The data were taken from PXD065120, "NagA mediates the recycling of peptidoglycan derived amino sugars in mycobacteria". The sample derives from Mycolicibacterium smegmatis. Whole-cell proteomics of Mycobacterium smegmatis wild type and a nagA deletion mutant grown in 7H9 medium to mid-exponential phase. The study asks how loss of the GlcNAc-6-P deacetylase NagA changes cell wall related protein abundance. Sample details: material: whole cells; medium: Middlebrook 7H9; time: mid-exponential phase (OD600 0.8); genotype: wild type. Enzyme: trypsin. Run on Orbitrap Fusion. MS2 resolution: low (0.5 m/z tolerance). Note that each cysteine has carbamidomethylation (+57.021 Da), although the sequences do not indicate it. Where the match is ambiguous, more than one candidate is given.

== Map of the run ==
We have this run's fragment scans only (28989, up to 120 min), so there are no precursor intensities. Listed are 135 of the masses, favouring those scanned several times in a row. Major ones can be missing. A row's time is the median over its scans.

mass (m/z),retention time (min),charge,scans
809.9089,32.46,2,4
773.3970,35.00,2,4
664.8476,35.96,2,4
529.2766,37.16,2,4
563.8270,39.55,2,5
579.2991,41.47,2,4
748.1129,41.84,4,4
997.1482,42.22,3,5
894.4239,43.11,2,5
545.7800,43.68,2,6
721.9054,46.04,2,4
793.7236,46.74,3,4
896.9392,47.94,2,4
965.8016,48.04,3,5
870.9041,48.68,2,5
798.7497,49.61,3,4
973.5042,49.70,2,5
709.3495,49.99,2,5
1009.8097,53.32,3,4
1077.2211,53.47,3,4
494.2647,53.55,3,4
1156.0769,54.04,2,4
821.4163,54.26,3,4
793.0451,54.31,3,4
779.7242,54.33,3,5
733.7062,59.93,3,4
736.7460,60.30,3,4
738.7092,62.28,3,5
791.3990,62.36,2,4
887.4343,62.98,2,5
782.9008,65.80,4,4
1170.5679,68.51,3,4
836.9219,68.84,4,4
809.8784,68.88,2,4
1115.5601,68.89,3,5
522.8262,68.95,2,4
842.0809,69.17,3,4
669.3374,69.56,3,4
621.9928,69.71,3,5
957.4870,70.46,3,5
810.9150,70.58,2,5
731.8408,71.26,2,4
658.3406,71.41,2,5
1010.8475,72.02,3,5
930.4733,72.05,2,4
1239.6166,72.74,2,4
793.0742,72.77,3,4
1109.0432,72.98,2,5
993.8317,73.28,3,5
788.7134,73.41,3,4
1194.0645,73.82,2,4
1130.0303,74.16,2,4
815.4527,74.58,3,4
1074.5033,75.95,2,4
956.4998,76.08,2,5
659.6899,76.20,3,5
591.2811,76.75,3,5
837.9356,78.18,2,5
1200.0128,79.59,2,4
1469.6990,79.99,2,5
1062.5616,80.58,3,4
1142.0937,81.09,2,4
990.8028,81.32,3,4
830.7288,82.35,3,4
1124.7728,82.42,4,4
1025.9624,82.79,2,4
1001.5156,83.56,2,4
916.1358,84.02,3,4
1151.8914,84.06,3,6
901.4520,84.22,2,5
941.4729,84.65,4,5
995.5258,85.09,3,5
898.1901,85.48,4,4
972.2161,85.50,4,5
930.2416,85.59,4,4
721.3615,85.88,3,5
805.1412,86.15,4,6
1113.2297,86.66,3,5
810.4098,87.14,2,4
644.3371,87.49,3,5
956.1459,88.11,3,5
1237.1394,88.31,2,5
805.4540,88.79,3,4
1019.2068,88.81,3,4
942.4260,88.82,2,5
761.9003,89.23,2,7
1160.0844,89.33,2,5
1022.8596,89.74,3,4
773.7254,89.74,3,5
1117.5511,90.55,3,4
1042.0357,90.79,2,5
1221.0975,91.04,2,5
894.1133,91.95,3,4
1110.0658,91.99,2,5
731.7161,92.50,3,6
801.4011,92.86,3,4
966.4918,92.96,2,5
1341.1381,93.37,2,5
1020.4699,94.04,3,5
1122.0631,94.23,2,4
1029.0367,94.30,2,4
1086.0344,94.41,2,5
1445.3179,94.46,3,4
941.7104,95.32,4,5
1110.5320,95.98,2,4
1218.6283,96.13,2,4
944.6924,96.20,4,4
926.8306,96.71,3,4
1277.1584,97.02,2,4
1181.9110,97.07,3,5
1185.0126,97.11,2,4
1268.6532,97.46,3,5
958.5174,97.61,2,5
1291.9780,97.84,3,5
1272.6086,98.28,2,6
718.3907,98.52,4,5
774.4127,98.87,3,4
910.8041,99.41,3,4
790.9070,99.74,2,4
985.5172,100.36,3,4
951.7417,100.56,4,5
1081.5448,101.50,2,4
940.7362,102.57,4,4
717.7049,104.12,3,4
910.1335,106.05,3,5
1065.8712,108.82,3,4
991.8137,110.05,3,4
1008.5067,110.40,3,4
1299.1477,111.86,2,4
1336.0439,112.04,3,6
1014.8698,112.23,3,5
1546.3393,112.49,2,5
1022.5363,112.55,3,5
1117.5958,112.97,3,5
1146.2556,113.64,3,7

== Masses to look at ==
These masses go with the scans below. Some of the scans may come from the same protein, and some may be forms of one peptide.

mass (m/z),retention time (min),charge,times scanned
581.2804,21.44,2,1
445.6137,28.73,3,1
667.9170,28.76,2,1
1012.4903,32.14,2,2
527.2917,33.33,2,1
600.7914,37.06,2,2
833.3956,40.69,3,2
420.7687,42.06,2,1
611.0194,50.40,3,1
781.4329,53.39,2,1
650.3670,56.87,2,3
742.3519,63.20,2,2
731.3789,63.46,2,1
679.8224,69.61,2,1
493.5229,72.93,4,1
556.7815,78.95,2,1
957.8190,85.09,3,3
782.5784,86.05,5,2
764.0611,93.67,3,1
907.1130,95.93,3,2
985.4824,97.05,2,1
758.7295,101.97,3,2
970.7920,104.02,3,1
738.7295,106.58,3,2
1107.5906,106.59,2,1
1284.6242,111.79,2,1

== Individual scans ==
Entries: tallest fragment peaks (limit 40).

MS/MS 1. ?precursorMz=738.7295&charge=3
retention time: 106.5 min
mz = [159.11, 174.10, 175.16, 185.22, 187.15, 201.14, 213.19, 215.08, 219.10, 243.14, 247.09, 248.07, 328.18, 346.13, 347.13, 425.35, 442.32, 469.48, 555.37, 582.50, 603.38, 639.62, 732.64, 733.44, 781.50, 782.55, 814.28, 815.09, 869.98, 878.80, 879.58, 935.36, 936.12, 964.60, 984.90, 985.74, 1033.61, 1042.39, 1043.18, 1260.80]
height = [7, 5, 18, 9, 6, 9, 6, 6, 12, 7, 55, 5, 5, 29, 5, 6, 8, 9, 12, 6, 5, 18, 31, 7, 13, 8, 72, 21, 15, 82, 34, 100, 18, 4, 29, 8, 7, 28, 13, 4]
Candidate: MDVLEYWNIIRPELPGLR (99%)
Ions assigned:
175.16	y1+
442.32	y4+
555.37	y5+
781.50	y7+
582.50	y10++
732.64	y12++
814.28	y13++
878.80	y14++
984.90	y16++
1042.39	y17++
247.09	b2+
346.13	b3+
425.35	y4-NH3+
1260.80	y11-NH3+
219.10	a2+
469.48	y8++ or b7++
639.62	y11++ or b10++
935.36	y15++ or b15++
159.11	imm W
782.55	y7+ isotope

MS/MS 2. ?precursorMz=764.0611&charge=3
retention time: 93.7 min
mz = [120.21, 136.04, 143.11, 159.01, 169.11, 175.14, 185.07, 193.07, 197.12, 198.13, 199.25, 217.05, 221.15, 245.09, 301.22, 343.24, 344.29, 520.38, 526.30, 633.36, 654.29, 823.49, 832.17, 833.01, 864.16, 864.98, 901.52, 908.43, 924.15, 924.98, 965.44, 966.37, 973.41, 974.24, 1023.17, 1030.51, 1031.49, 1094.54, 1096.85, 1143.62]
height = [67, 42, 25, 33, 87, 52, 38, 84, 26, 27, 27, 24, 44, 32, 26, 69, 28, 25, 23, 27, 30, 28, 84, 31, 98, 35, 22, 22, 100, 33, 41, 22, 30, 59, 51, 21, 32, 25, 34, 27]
Candidate: GYFPVPALTHLEGPYLNM[+15.9949]VR (90%)
Ions assigned:
175.14	y1+
908.43	y7+
965.44	y8+
1094.54	y9+
520.38	y13+++
864.16	y15++
221.15	b2+
654.29	b12-H2O++
193.07	a2+
633.36	a6+
120.21	imm F
136.04	imm Y
966.37	y8+ isotope

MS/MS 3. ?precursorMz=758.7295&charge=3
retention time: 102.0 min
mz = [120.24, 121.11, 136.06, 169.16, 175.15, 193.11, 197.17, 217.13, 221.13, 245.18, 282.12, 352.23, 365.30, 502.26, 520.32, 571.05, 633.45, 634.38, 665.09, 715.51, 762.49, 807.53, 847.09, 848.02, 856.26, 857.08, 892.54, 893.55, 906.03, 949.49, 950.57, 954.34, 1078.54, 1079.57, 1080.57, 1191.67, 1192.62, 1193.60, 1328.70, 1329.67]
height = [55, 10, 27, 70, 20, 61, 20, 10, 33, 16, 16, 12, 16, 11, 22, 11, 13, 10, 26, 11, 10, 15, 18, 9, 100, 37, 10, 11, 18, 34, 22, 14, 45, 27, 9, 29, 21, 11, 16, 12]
Against scan 2, this peptide measures about 15.99 Da lighter. Recurring here: scan 2's b2+ and y1+. Shifted by that mass, divided by the ion's charge: scan 2's y7+ to 892.54, y8+ to 949.49, y9+ to 1078.54, y15++ to 856.26.
Candidate: GYFPVPALTHLEGPYLNMVR (99%)
Ions assigned:
175.15	y1+
892.54	y7+
949.49	y8+
1078.54	y9+
1191.67	y10+
1328.70	y11+
665.09	y11++
715.51	y12++
807.53	y14++
856.26	y15++
571.05	y15+++
954.34	y17++
221.13	b2+
502.26	y4-NH3+
847.09	y15-H2O++
193.11	a2+
120.24	imm F
136.06	imm Y
950.57	y8+ isotope
1079.57	y9+ isotope
1192.62	y10+ isotope
1329.67	y11+ isotope

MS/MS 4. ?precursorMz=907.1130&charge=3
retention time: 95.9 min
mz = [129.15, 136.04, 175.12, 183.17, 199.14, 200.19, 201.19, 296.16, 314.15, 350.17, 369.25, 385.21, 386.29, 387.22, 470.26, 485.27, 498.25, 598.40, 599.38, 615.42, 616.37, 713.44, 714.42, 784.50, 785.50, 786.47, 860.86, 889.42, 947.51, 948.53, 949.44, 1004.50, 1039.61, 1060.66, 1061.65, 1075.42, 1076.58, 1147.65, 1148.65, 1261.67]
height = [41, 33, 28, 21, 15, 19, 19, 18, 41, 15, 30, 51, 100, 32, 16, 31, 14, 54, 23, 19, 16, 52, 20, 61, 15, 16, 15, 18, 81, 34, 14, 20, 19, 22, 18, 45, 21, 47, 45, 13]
Candidate: TMKDGEGEGVAPTDALSIYADLVPNR (90%)
Ions assigned:
175.12	y1+
386.29	y3+
485.27	y4+
598.40	y5+
713.44	y6+
784.50	y7+
947.51	y8+
1060.66	y9+
1147.65	y10+
1004.50	b10+
1075.42	b11+
369.25	y3-NH3+
136.04	imm Y
387.22	y3+ isotope
599.38	y5+ isotope
714.42	y6+ isotope
785.50	y7+ isotope
948.53	y8+ isotope
1076.58	b11+ isotope

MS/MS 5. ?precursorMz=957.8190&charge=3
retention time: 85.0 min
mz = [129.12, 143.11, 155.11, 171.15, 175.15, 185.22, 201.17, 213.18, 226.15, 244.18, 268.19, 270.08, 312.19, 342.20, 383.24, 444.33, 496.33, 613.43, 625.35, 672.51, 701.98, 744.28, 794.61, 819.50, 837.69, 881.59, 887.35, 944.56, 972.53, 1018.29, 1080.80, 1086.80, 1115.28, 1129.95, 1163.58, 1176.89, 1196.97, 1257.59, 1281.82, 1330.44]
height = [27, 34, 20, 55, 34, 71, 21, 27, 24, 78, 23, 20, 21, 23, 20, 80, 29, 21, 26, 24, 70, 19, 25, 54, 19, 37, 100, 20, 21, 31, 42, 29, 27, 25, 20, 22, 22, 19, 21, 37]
Candidate: VIPGIYGHFAGGDANPEDNKFIDGLVR (99%)
Ions assigned:
175.15	y1+
444.33	y4+
672.51	y6+
819.50	y7+
701.98	y12++
794.61	y14++
944.56	y18++
1018.29	y19++
1086.80	y20++
1115.28	y21++
1196.97	y22++
1281.82	y24++
1330.44	y25++
887.35	y25+++
213.18	b2+
625.35	b6-H2O+
185.22	a2+

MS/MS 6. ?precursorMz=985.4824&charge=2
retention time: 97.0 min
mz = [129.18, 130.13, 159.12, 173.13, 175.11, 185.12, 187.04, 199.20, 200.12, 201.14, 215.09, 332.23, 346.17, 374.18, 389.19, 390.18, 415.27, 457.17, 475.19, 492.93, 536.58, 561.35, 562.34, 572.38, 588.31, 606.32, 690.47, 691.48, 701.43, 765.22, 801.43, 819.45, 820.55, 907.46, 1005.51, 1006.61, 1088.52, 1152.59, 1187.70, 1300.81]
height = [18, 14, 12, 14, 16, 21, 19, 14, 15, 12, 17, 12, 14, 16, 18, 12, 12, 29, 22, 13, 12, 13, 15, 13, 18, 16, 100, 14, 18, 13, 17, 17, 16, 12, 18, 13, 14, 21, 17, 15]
Candidate: EFDTLLVM[+15.9949]SVEPGFGGQK (99%)
Ions assigned:
332.23	y3+
389.19	y4+
690.47	y7+
819.45	y8+
1005.51	y10+
1152.59	y11+
606.32	b5+
129.18	y1-H2O+
374.18	b3-H2O+
475.19	b4-H2O+
588.31	b5-H2O+
701.43	b6-H2O+
801.43	y8-H2O+ or b7-NH3+
691.48	y7+ isotope
1006.61	y10+ isotope

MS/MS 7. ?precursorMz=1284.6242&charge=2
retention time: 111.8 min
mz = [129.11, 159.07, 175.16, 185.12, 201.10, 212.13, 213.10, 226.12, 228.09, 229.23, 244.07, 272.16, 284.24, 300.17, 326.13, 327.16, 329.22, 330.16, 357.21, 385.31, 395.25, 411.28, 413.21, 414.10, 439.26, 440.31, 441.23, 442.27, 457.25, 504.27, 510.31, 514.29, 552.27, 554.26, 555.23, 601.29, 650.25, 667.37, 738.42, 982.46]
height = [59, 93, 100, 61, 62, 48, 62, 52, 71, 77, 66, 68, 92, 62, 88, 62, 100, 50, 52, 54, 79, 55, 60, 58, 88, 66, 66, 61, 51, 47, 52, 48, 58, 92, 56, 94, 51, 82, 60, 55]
Candidate: DPNNLLAMLWTWQNGNVGNTPGR (98%)
Ions assigned:
175.16	y1+
329.22	y3+
601.29	y6+
213.10	b2+
441.23	b4+
554.26	b5+
667.37	b6+
738.42	b7+
982.46	b9+
185.12	a2+
650.25	y12++ or b6-NH3+
159.07	imm W

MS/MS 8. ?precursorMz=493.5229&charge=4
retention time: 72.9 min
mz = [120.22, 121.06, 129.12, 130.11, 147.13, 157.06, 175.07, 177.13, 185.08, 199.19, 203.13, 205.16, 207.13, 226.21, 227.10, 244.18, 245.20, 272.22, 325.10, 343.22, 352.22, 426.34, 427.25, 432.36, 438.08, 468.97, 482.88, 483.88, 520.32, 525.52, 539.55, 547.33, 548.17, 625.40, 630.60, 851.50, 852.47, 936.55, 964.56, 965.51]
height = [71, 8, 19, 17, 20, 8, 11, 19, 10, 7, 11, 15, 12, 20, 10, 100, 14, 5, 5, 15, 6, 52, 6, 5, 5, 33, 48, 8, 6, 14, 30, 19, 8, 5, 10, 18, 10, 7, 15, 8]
Candidate: TTEHRPEILLSFGFVPK (99%)
Ions assigned:
147.13	y1+
244.18	y2+
343.22	y3+
547.33	y5+
203.13	b2+
851.50	b7+
426.34	b7++
964.56	b8+
482.88	b8++
539.55	b9++
129.12	y1-H2O+
226.21	y2-H2O+
185.08	b2-H2O+
630.60	b11-H2O++
175.07	a2+
936.55	a8+
120.22	imm F
548.17	y5+ isotope
852.47	b7+ isotope
965.51	b8+ isotope

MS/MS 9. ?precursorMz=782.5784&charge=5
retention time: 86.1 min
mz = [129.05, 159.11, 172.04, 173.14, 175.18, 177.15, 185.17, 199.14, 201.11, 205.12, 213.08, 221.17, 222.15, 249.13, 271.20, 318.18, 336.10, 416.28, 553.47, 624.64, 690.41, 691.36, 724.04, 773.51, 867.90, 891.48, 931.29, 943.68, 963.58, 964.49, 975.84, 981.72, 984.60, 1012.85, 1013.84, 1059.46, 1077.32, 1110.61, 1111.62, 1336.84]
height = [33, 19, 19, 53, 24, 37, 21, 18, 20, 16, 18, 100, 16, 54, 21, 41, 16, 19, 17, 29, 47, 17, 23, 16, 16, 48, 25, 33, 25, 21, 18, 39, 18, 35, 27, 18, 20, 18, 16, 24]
Candidate: TFSIGFESVNGVAGDEFKYSDIVAQHFGTDHHQIR (90%)
Ions assigned:
175.18	y1+
416.28	y3+
553.47	y4+
690.41	y5+
963.58	y8+
1110.61	y9+
624.64	y10++
724.04	y12++
773.51	y13++
931.29	y16++
1012.85	y17++
891.48	y23+++
249.13	b2+
336.10	b3+
943.68	b18++
271.20	y2-NH3+
318.18	b3-H2O+
1059.46	b20-H2O++
221.17	a2+
691.36	y5+ isotope

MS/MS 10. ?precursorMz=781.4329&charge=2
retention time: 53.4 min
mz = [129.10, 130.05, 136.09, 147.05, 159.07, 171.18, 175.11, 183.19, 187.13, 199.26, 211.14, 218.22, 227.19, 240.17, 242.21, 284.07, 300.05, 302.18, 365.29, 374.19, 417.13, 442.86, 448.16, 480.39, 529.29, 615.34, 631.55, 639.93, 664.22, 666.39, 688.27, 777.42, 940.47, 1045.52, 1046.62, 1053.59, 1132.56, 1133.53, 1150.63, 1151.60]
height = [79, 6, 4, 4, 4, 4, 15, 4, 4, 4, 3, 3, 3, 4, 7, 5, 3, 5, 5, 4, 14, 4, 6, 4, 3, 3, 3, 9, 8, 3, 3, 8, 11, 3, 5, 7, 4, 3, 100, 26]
Candidate: LGIKPLYLSETGDR (99%)
Ions assigned:
175.11	y1+
448.16	y4+
664.22	y6+
777.42	y7+
940.47	y8+
1053.59	y9+
1150.63	y10+
639.93	y11++
171.18	b2+
284.07	b3+
1132.56	y10-H2O+
136.09	imm Y
1151.60	y10+ isotope

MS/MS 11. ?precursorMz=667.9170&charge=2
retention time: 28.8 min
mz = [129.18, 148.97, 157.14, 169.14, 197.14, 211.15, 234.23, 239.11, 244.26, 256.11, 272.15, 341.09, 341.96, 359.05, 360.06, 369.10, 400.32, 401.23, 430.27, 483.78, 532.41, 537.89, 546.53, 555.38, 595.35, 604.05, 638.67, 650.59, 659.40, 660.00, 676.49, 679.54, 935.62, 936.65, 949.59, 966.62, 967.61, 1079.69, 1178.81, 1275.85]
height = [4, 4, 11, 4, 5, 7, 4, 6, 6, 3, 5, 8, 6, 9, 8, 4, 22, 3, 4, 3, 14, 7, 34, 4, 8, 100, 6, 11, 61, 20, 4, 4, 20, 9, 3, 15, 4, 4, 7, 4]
Candidate: RVIPAAVIDRPK (99%)
Ions assigned:
244.26	y2+
400.32	y3+
966.62	y9+
483.78	y9++
1079.69	y10+
1178.81	y11+
256.11	b2+
935.62	b9+
546.53	b10++
949.59	y9-NH3+
239.11	b2-NH3+
679.54	a7+
401.23	y3+ isotope
936.65	b9+ isotope
967.61	y9+ isotope

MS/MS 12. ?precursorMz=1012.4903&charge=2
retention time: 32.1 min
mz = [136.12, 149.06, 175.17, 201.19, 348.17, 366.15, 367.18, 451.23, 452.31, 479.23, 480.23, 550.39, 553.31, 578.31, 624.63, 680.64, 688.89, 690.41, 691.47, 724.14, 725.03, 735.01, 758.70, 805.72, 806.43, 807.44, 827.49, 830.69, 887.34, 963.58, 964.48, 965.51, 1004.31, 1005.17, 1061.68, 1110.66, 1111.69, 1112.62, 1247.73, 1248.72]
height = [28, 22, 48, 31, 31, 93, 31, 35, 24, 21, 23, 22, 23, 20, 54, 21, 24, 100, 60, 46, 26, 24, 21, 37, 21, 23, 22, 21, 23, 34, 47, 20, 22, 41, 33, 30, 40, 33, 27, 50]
Against scan 9, this peptide measures about 1884.89 Da lighter. Recurring here: that scan's y1+, y4+, y5+, y8+, y9+, y10++ and y12++.
Candidate: YSDIVAQHFGTDHHQIR (99%)
Ions assigned:
175.17	y1+
553.31	y4+
690.41	y5+
805.72	y6+
963.58	y8+
1110.66	y9+
1247.73	y10+
624.63	y10++
724.14	y12++
366.15	b3+
479.23	b4+
578.31	b5+
1061.68	b9+
348.17	b3-H2O+
550.39	a5+
367.18	b3+ isotope

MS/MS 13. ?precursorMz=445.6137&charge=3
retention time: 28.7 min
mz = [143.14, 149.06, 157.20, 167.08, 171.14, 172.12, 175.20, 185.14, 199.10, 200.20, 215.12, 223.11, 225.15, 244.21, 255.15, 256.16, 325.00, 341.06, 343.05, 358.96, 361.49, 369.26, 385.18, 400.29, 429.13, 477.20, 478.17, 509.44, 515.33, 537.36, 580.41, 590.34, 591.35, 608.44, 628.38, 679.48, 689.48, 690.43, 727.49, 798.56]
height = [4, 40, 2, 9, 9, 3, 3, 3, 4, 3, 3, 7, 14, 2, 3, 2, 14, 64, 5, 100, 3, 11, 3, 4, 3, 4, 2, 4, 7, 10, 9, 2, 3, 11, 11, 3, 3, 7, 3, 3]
Candidate: RVIPAAVIDRPK (99%)
Ions assigned:
244.21	y2+
400.29	y3+
515.33	y4+
628.38	y5+
727.49	y6+
798.56	y7+
369.26	b3+
185.14	b3++
537.36	b5+
608.44	b6+
591.35	b6-NH3+
689.48	b7-H2O+
690.43	b7-NH3+
580.41	a6+

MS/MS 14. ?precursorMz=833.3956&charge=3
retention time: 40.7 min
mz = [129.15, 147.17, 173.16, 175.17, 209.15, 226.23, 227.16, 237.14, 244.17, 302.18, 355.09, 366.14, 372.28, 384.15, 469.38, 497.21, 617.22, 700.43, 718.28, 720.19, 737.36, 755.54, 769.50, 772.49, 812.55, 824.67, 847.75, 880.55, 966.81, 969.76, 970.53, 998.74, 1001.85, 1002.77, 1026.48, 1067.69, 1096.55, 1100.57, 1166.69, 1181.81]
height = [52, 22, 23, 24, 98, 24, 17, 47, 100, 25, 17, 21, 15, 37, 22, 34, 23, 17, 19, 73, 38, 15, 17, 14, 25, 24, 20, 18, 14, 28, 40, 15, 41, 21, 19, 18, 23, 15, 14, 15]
Candidate: HVM[+15.9949]IPGM[+15.9949]IDEDDDRPIEMKPK (90%)
Ions assigned:
147.17	y1+
244.17	y2+
372.28	y3+
1001.85	y17++
237.14	b2+
384.15	b3+
497.21	b4+
1026.48	b9+
129.15	y1-H2O+
226.23	y2-H2O+
1096.55	y9-NH3+
366.14	b3-H2O+
209.15	a2+
998.74	b17++ or y8+

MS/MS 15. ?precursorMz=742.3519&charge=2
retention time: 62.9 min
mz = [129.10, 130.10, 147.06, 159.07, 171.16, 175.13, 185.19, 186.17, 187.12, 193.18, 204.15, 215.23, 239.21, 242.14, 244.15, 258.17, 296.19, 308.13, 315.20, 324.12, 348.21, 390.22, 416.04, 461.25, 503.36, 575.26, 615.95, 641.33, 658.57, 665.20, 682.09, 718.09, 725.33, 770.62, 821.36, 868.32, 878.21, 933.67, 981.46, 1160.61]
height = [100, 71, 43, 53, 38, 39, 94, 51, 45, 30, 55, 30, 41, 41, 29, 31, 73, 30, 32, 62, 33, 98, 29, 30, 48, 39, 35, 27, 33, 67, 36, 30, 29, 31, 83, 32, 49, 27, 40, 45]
Candidate: HWDNEWLIGEGK (99%)
Ions assigned:
147.06	y1+
204.15	y2+
390.22	y4+
503.36	y5+
1160.61	y10+
324.12	b2+
868.32	b6+
981.46	b7+
129.10	y1-H2O+
665.20	b5-NH3+
296.19	a2+
159.07	imm W

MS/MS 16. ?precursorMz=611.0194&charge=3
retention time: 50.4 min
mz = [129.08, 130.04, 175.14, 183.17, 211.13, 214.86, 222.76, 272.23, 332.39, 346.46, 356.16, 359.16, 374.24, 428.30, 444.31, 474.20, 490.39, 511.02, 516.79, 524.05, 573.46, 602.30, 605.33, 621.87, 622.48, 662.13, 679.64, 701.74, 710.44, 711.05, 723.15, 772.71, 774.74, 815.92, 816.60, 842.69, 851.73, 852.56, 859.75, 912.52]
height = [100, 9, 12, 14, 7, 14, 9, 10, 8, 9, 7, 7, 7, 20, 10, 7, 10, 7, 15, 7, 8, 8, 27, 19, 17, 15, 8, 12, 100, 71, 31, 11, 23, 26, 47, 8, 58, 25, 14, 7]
Candidate: LGIKPLYLSETGDRIR (99%)
Ions assigned:
175.14	y1+
444.31	y3+
222.76	y3++
359.16	y6++
524.05	y9++
662.13	y11++
710.44	y12++
474.20	y12+++
774.74	y13++
516.79	y13+++
859.75	y15++
573.46	y15+++
622.48	b6+
772.71	b14++

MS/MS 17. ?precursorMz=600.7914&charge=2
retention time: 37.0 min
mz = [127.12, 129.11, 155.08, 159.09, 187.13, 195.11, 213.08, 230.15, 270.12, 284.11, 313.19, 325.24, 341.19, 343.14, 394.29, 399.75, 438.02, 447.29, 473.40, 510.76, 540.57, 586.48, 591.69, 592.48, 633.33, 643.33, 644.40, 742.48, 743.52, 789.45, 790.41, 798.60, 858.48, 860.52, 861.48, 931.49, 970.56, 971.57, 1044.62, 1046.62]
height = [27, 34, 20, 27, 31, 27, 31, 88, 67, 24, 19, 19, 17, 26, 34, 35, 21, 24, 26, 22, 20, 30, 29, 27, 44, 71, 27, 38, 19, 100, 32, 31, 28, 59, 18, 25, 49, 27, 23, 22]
Candidate: GPDAAGVWSQGR (99%)
Ions assigned:
447.29	y4+
633.33	y5+
789.45	y7+
860.52	y8+
931.49	y9+
1046.62	y10+
155.08	b2+
270.12	b3+
341.19	b4+
343.14	y3-NH3+
394.29	b5-H2O+
127.12	a2+
313.19	a4+
591.69	p-H2O++
159.09	imm W
790.41	y7+ isotope
861.48	y8+ isotope

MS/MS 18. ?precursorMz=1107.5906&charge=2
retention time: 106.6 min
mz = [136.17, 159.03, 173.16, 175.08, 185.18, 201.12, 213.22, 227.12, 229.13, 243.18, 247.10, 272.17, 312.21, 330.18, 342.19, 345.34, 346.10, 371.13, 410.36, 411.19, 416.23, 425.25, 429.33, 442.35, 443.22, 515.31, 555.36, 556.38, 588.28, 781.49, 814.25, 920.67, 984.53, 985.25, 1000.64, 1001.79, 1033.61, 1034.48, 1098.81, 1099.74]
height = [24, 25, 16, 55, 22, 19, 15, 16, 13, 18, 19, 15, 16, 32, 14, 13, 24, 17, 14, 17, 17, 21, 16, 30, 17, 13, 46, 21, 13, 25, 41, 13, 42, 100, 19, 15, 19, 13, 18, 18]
Same neutral mass as scan 1, at another charge and at about the same time. Shared peaks include that scan's b2+, b3+, y1+, y4+, y5+, y7+, y13++ and y16++.
Candidate: MDVLEYWNIIRPELPGLR (90%)
Ions assigned:
175.08	y1+
345.34	y3+
442.35	y4+
555.36	y5+
781.49	y7+
814.25	y13++
984.53	y16++
247.10	b2+
346.10	b3+
588.28	b5+
425.25	y4-NH3+
229.13	b2-H2O+
1098.81	p-H2O++
136.17	imm Y
159.03	imm W
556.38	y5+ isotope

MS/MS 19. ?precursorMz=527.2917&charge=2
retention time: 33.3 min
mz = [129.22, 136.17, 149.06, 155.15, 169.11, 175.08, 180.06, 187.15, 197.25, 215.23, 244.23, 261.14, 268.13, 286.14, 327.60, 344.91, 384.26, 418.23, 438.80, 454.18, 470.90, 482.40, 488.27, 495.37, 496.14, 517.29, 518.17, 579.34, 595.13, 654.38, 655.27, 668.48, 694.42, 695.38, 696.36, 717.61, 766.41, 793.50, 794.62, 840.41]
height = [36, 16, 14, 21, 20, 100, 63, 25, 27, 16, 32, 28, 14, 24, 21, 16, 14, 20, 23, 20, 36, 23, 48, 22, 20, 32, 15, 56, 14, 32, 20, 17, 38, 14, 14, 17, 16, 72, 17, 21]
Candidate: LM[+15.9949]VDLYKR (99%)
Ions assigned:
175.08	y1+
579.34	y4+
694.42	y5+
793.50	y6+
470.90	y7++
261.14	b2+
136.17	imm Y
695.38	y5+ isotope
794.62	y6+ isotope

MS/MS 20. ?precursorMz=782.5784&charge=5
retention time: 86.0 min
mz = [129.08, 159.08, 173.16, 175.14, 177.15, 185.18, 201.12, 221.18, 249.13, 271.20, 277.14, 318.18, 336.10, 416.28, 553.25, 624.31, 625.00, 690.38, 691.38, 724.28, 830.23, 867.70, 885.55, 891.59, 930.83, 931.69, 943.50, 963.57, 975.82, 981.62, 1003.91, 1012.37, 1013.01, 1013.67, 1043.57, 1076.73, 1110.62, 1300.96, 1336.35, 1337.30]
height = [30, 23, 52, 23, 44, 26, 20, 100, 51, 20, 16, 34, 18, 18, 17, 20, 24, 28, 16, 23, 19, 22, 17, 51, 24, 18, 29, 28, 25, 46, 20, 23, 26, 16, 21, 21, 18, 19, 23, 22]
The same precursor as scan 9 and at about the same time. Recurring here: scan 9's y1+, y3+, y4+, y5+, y8+, y9+, y10++ and y17++.
Candidate: TFSIGFESVNGVAGDEFKYSDIVAQHFGTDHHQIR (99%)
Ions assigned:
175.14	y1+
416.28	y3+
553.25	y4+
277.14	y4++
690.38	y5+
963.57	y8+
1110.62	y9+
624.31	y10++
830.23	y14++
1012.37	y17++
1076.73	y18++
1300.96	y22++
867.70	y22+++
1336.35	y23++
981.62	y26+++
1043.57	y28+++
249.13	b2+
336.10	b3+
271.20	y2-NH3+
318.18	b3-H2O+
221.18	a2+
943.50	b18++ or y25+++
691.38	y5+ isotope

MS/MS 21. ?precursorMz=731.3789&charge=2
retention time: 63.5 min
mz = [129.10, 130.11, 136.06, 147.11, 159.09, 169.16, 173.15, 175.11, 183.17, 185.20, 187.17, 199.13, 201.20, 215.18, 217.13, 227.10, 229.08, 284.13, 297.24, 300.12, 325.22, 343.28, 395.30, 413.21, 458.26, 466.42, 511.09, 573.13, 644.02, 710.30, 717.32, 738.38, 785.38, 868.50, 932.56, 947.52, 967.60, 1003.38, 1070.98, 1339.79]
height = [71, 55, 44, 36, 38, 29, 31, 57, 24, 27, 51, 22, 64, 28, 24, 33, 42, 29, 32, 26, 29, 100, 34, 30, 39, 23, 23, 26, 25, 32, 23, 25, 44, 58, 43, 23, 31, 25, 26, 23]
Candidate: LDTTVM[+15.9949]LVDDPVK (99%)
Ions assigned:
147.11	y1+
343.28	y3+
458.26	y4+
573.13	y5+
785.38	y7+
932.56	y8+
229.08	b2+
129.10	y1-H2O+
325.22	y3-H2O+
413.21	b4-H2O+
201.20	a2+

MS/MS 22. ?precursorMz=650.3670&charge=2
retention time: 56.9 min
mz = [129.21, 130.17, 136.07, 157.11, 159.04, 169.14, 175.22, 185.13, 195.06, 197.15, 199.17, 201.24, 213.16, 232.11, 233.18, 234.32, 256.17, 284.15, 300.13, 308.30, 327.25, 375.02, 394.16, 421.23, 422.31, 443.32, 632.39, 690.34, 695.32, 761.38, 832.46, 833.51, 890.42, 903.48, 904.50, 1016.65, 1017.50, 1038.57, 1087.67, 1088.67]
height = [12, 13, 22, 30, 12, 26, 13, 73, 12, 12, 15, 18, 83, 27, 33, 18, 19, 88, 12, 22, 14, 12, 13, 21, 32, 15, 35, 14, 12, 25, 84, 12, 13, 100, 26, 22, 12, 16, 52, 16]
Candidate: VLAIAAETGIEGR (99%)
Ions assigned:
175.22	y1+
232.11	y2+
632.39	y6+
761.38	y7+
832.46	y8+
903.48	y9+
1016.65	y10+
1087.67	y11+
213.16	b2+
284.15	b3+
157.11	y1-H2O+
443.32	y9-H2O++
185.13	a2+
256.17	a3+
833.51	y8+ isotope
904.50	y9+ isotope
1017.50	y10+ isotope
1088.67	y11+ isotope

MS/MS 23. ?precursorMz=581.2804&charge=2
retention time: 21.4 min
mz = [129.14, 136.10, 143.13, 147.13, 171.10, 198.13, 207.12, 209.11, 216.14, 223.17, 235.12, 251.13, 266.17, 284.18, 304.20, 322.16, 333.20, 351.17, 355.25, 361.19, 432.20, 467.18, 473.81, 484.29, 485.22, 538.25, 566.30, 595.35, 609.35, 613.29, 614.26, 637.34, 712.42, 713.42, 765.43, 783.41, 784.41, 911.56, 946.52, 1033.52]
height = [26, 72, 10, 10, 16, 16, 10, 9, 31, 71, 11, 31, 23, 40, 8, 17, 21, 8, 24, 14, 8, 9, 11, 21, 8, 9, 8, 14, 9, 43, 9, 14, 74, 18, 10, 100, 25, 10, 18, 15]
Candidate: GASYAVEEAHK (99%)
Ions assigned:
147.13	y1+
284.18	y2+
355.25	y3+
484.29	y4+
613.29	y5+
712.42	y6+
783.41	y7+
946.52	y8+
473.81	y8++
1033.52	y9+
129.14	b2+
216.14	b3+
266.17	y2-H2O+
467.18	y4-NH3+
595.35	y5-H2O+
765.43	y7-H2O+
198.13	b3-H2O+
361.19	b4-H2O+
432.20	b5-H2O+
351.17	a4+
136.10	imm Y
485.22	y4+ isotope
614.26	y5+ isotope
713.42	y6+ isotope
784.41	y7+ isotope

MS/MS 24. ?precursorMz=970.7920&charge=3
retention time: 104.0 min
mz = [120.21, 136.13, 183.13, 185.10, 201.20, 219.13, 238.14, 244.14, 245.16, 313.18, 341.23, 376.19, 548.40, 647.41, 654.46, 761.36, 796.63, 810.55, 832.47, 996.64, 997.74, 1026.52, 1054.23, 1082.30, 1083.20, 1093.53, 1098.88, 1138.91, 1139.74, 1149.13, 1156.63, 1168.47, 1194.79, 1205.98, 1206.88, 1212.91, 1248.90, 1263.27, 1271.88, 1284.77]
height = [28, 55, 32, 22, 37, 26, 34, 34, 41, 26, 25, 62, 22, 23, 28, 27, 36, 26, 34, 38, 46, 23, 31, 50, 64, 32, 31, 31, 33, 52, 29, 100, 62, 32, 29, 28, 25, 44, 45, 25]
Candidate: MDEFPQDYELFDLGDVTLQHGATLR (90%)
Ions assigned:
654.46	y6+
996.64	y9+
1082.30	y19++
1194.79	y21++
376.19	b3+
1026.52	b8+
219.13	a2+
548.40	y10++ or y15+++
120.21	imm F
136.13	imm Y

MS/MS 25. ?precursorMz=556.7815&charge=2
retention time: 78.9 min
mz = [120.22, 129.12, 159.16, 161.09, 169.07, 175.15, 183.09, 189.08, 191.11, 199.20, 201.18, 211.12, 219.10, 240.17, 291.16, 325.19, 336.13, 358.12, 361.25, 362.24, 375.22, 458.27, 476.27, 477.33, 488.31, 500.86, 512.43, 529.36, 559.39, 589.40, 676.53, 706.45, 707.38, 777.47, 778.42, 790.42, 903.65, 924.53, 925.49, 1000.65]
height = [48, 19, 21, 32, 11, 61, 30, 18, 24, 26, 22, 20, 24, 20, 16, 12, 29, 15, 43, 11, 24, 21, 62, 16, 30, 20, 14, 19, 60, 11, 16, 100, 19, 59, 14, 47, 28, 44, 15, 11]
Candidate: GMFAFAIAER (99%)
Ions assigned:
175.15	y1+
375.22	y3+
488.31	y4+
559.39	y5+
706.45	y6+
777.47	y7+
924.53	y8+
189.08	b2+
336.13	b3+
358.12	y3-NH3+
161.09	a2+
120.22	imm F
707.38	y6+ isotope
778.42	y7+ isotope
925.49	y8+ isotope

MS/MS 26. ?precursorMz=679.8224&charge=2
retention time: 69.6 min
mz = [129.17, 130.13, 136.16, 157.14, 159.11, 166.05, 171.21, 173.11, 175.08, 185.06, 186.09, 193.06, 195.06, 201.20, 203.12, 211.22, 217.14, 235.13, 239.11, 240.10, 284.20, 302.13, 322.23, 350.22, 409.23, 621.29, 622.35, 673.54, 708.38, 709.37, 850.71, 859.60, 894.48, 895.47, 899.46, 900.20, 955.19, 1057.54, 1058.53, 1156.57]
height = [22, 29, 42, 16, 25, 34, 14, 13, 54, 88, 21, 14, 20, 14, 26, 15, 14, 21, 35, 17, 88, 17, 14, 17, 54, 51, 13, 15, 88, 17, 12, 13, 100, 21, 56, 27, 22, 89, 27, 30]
Candidate: TTVYWSPDFSR (99%)
Ions assigned:
409.23	y3+
621.29	y5+
708.38	y6+
894.48	y7+
1057.54	y8+
1156.57	y9+
203.12	b2+
302.13	b3+
157.14	y1-H2O+
185.06	b2-H2O+
284.20	b3-H2O+
175.08	a2+ or y1+
136.16	imm Y
159.11	imm W
622.35	y5+ isotope
709.37	y6+ isotope
895.47	y7+ isotope
1058.53	y8+ isotope

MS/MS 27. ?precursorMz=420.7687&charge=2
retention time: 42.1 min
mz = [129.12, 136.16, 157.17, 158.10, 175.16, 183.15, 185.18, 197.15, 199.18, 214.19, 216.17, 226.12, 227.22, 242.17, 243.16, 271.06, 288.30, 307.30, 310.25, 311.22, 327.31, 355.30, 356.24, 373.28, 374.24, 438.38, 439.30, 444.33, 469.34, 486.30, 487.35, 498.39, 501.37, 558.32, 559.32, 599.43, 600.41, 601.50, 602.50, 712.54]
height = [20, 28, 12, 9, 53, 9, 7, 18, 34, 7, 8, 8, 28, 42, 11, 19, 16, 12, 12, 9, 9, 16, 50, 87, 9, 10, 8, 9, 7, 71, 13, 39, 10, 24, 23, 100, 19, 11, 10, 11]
Candidate: GAILIPTR (95%)
Ions assigned:
175.16	y1+
373.28	y3+
486.30	y4+
599.43	y5+
712.54	y6+
129.12	b2+
242.17	b3+
355.30	b4+
157.17	y1-H2O+
469.34	y4-NH3+
214.19	a3+
327.31	a4+
374.24	y3+ isotope
487.35	y4+ isotope
600.41	y5+ isotope

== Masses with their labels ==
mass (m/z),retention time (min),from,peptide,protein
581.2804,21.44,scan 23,GASYAVEEAHK,"5,10-methylenetetrahydrofolate reductase (A0R6M0)"
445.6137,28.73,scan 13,RVIPAAVIDRPK,asparagine synthase (glutamine-hydrolyzing) (I7FBU9)
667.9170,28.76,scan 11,RVIPAAVIDRPK,asparagine synthase (glutamine-hydrolyzing) (I7FBU9)
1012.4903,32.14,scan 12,YSDIVAQHFGTDHHQIR,asparagine synthase (glutamine-hydrolyzing) (I7FBU9)
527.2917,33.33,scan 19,LM[+15.9949]VDLYKR,"5,10-methylenetetrahydrofolate reductase (A0R6M0)"
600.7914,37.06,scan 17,GPDAAGVWSQGR,asparagine synthase (glutamine-hydrolyzing) (I7FBU9)
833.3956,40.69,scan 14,HVM[+15.9949]IPGM[+15.9949]IDEDDDRPIEMKPK,"5,10-methylenetetrahydrofolate reductase (A0R6M0)"
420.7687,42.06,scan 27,GAILIPTR,"5,10-methylenetetrahydrofolate reductase (A0R6M0)"
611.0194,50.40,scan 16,LGIKPLYLSETGDRIR,asparagine synthase (glutamine-hydrolyzing) (I7FBU9)
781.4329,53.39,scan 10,LGIKPLYLSETGDR,asparagine synthase (glutamine-hydrolyzing) (I7FBU9)
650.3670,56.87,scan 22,VLAIAAETGIEGR,"5,10-methylenetetrahydrofolate reductase (A0R6M0)"
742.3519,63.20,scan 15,HWDNEWLIGEGK,Homoserine O-acetyltransferase (I7GG46)
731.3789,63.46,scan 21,LDTTVM[+15.9949]LVDDPVK,asparagine synthase (glutamine-hydrolyzing) (I7FBU9)
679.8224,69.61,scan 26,TTVYWSPDFSR,asparagine synthase (glutamine-hydrolyzing) (I7FBU9)
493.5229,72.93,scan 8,TTEHRPEILLSFGFVPK,"5,10-methylenetetrahydrofolate reductase (A0R6M0)"
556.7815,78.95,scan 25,GMFAFAIAER,asparagine synthase (glutamine-hydrolyzing) (I7FBU9)
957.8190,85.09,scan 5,VIPGIYGHFAGGDANPEDNKFIDGLVR,Homoserine O-acetyltransferase (I7GG46)
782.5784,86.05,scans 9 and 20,TFSIGFESVNGVAGDEFKYSDIVAQHFGTDHHQIR,asparagine synthase (glutamine-hydrolyzing) (I7FBU9)
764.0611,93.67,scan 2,GYFPVPALTHLEGPYLNM[+15.9949]VR,asparagine synthase (glutamine-hydrolyzing) (I7FBU9)
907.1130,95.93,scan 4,TMKDGEGEGVAPTDALSIYADLVPNR,"5,10-methylenetetrahydrofolate reductase (A0R6M0)"
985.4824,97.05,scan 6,EFDTLLVM[+15.9949]SVEPGFGGQK,rpe
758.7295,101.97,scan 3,GYFPVPALTHLEGPYLNMVR,asparagine synthase (glutamine-hydrolyzing) (I7FBU9)
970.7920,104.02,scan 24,MDEFPQDYELFDLGDVTLQHGATLR,Homoserine O-acetyltransferase (I7GG46)
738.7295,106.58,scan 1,MDVLEYWNIIRPELPGLR,"5,10-methylenetetrahydrofolate reductase (A0R6M0)"
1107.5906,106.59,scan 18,MDVLEYWNIIRPELPGLR,"5,10-methylenetetrahydrofolate reductase (A0R6M0)"
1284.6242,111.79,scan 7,DPNNLLAMLWTWQNGNVGNTPGR,Homoserine O-acetyltransferase (I7GG46)

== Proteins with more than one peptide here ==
- Scans 1, 4, 8, 14, 18, 19, 22, 23 and 27: 8 peptides of 5,10-methylenetetrahydrofolate reductase (MSMEG_6596, A0R6M0). These scans cover residues 23-46, 49-87, 125-158, 196-212 and 253-260 of its 302 residues.
- Scans 2, 3, 9, 10, 11, 12, 13, 16, 17, 20, 21, 25 and 26: 10 peptides of asparagine synthase (glutamine-hydrolyzing) (MSMEI_2532, I7FBU9). These scans cover residues 31-42, 121-130, 142-157, 219-229, 290-324, 451-463 and 512-543 of its 601 residues.
- Scans 5, 7, 15 and 24: 4 peptides of Homoserine O-acetyltransferase (MSMEI_6590, I7GG46). These scans cover residues 20-44, 74-85, 261-283 and 330-356 of its 361 residues.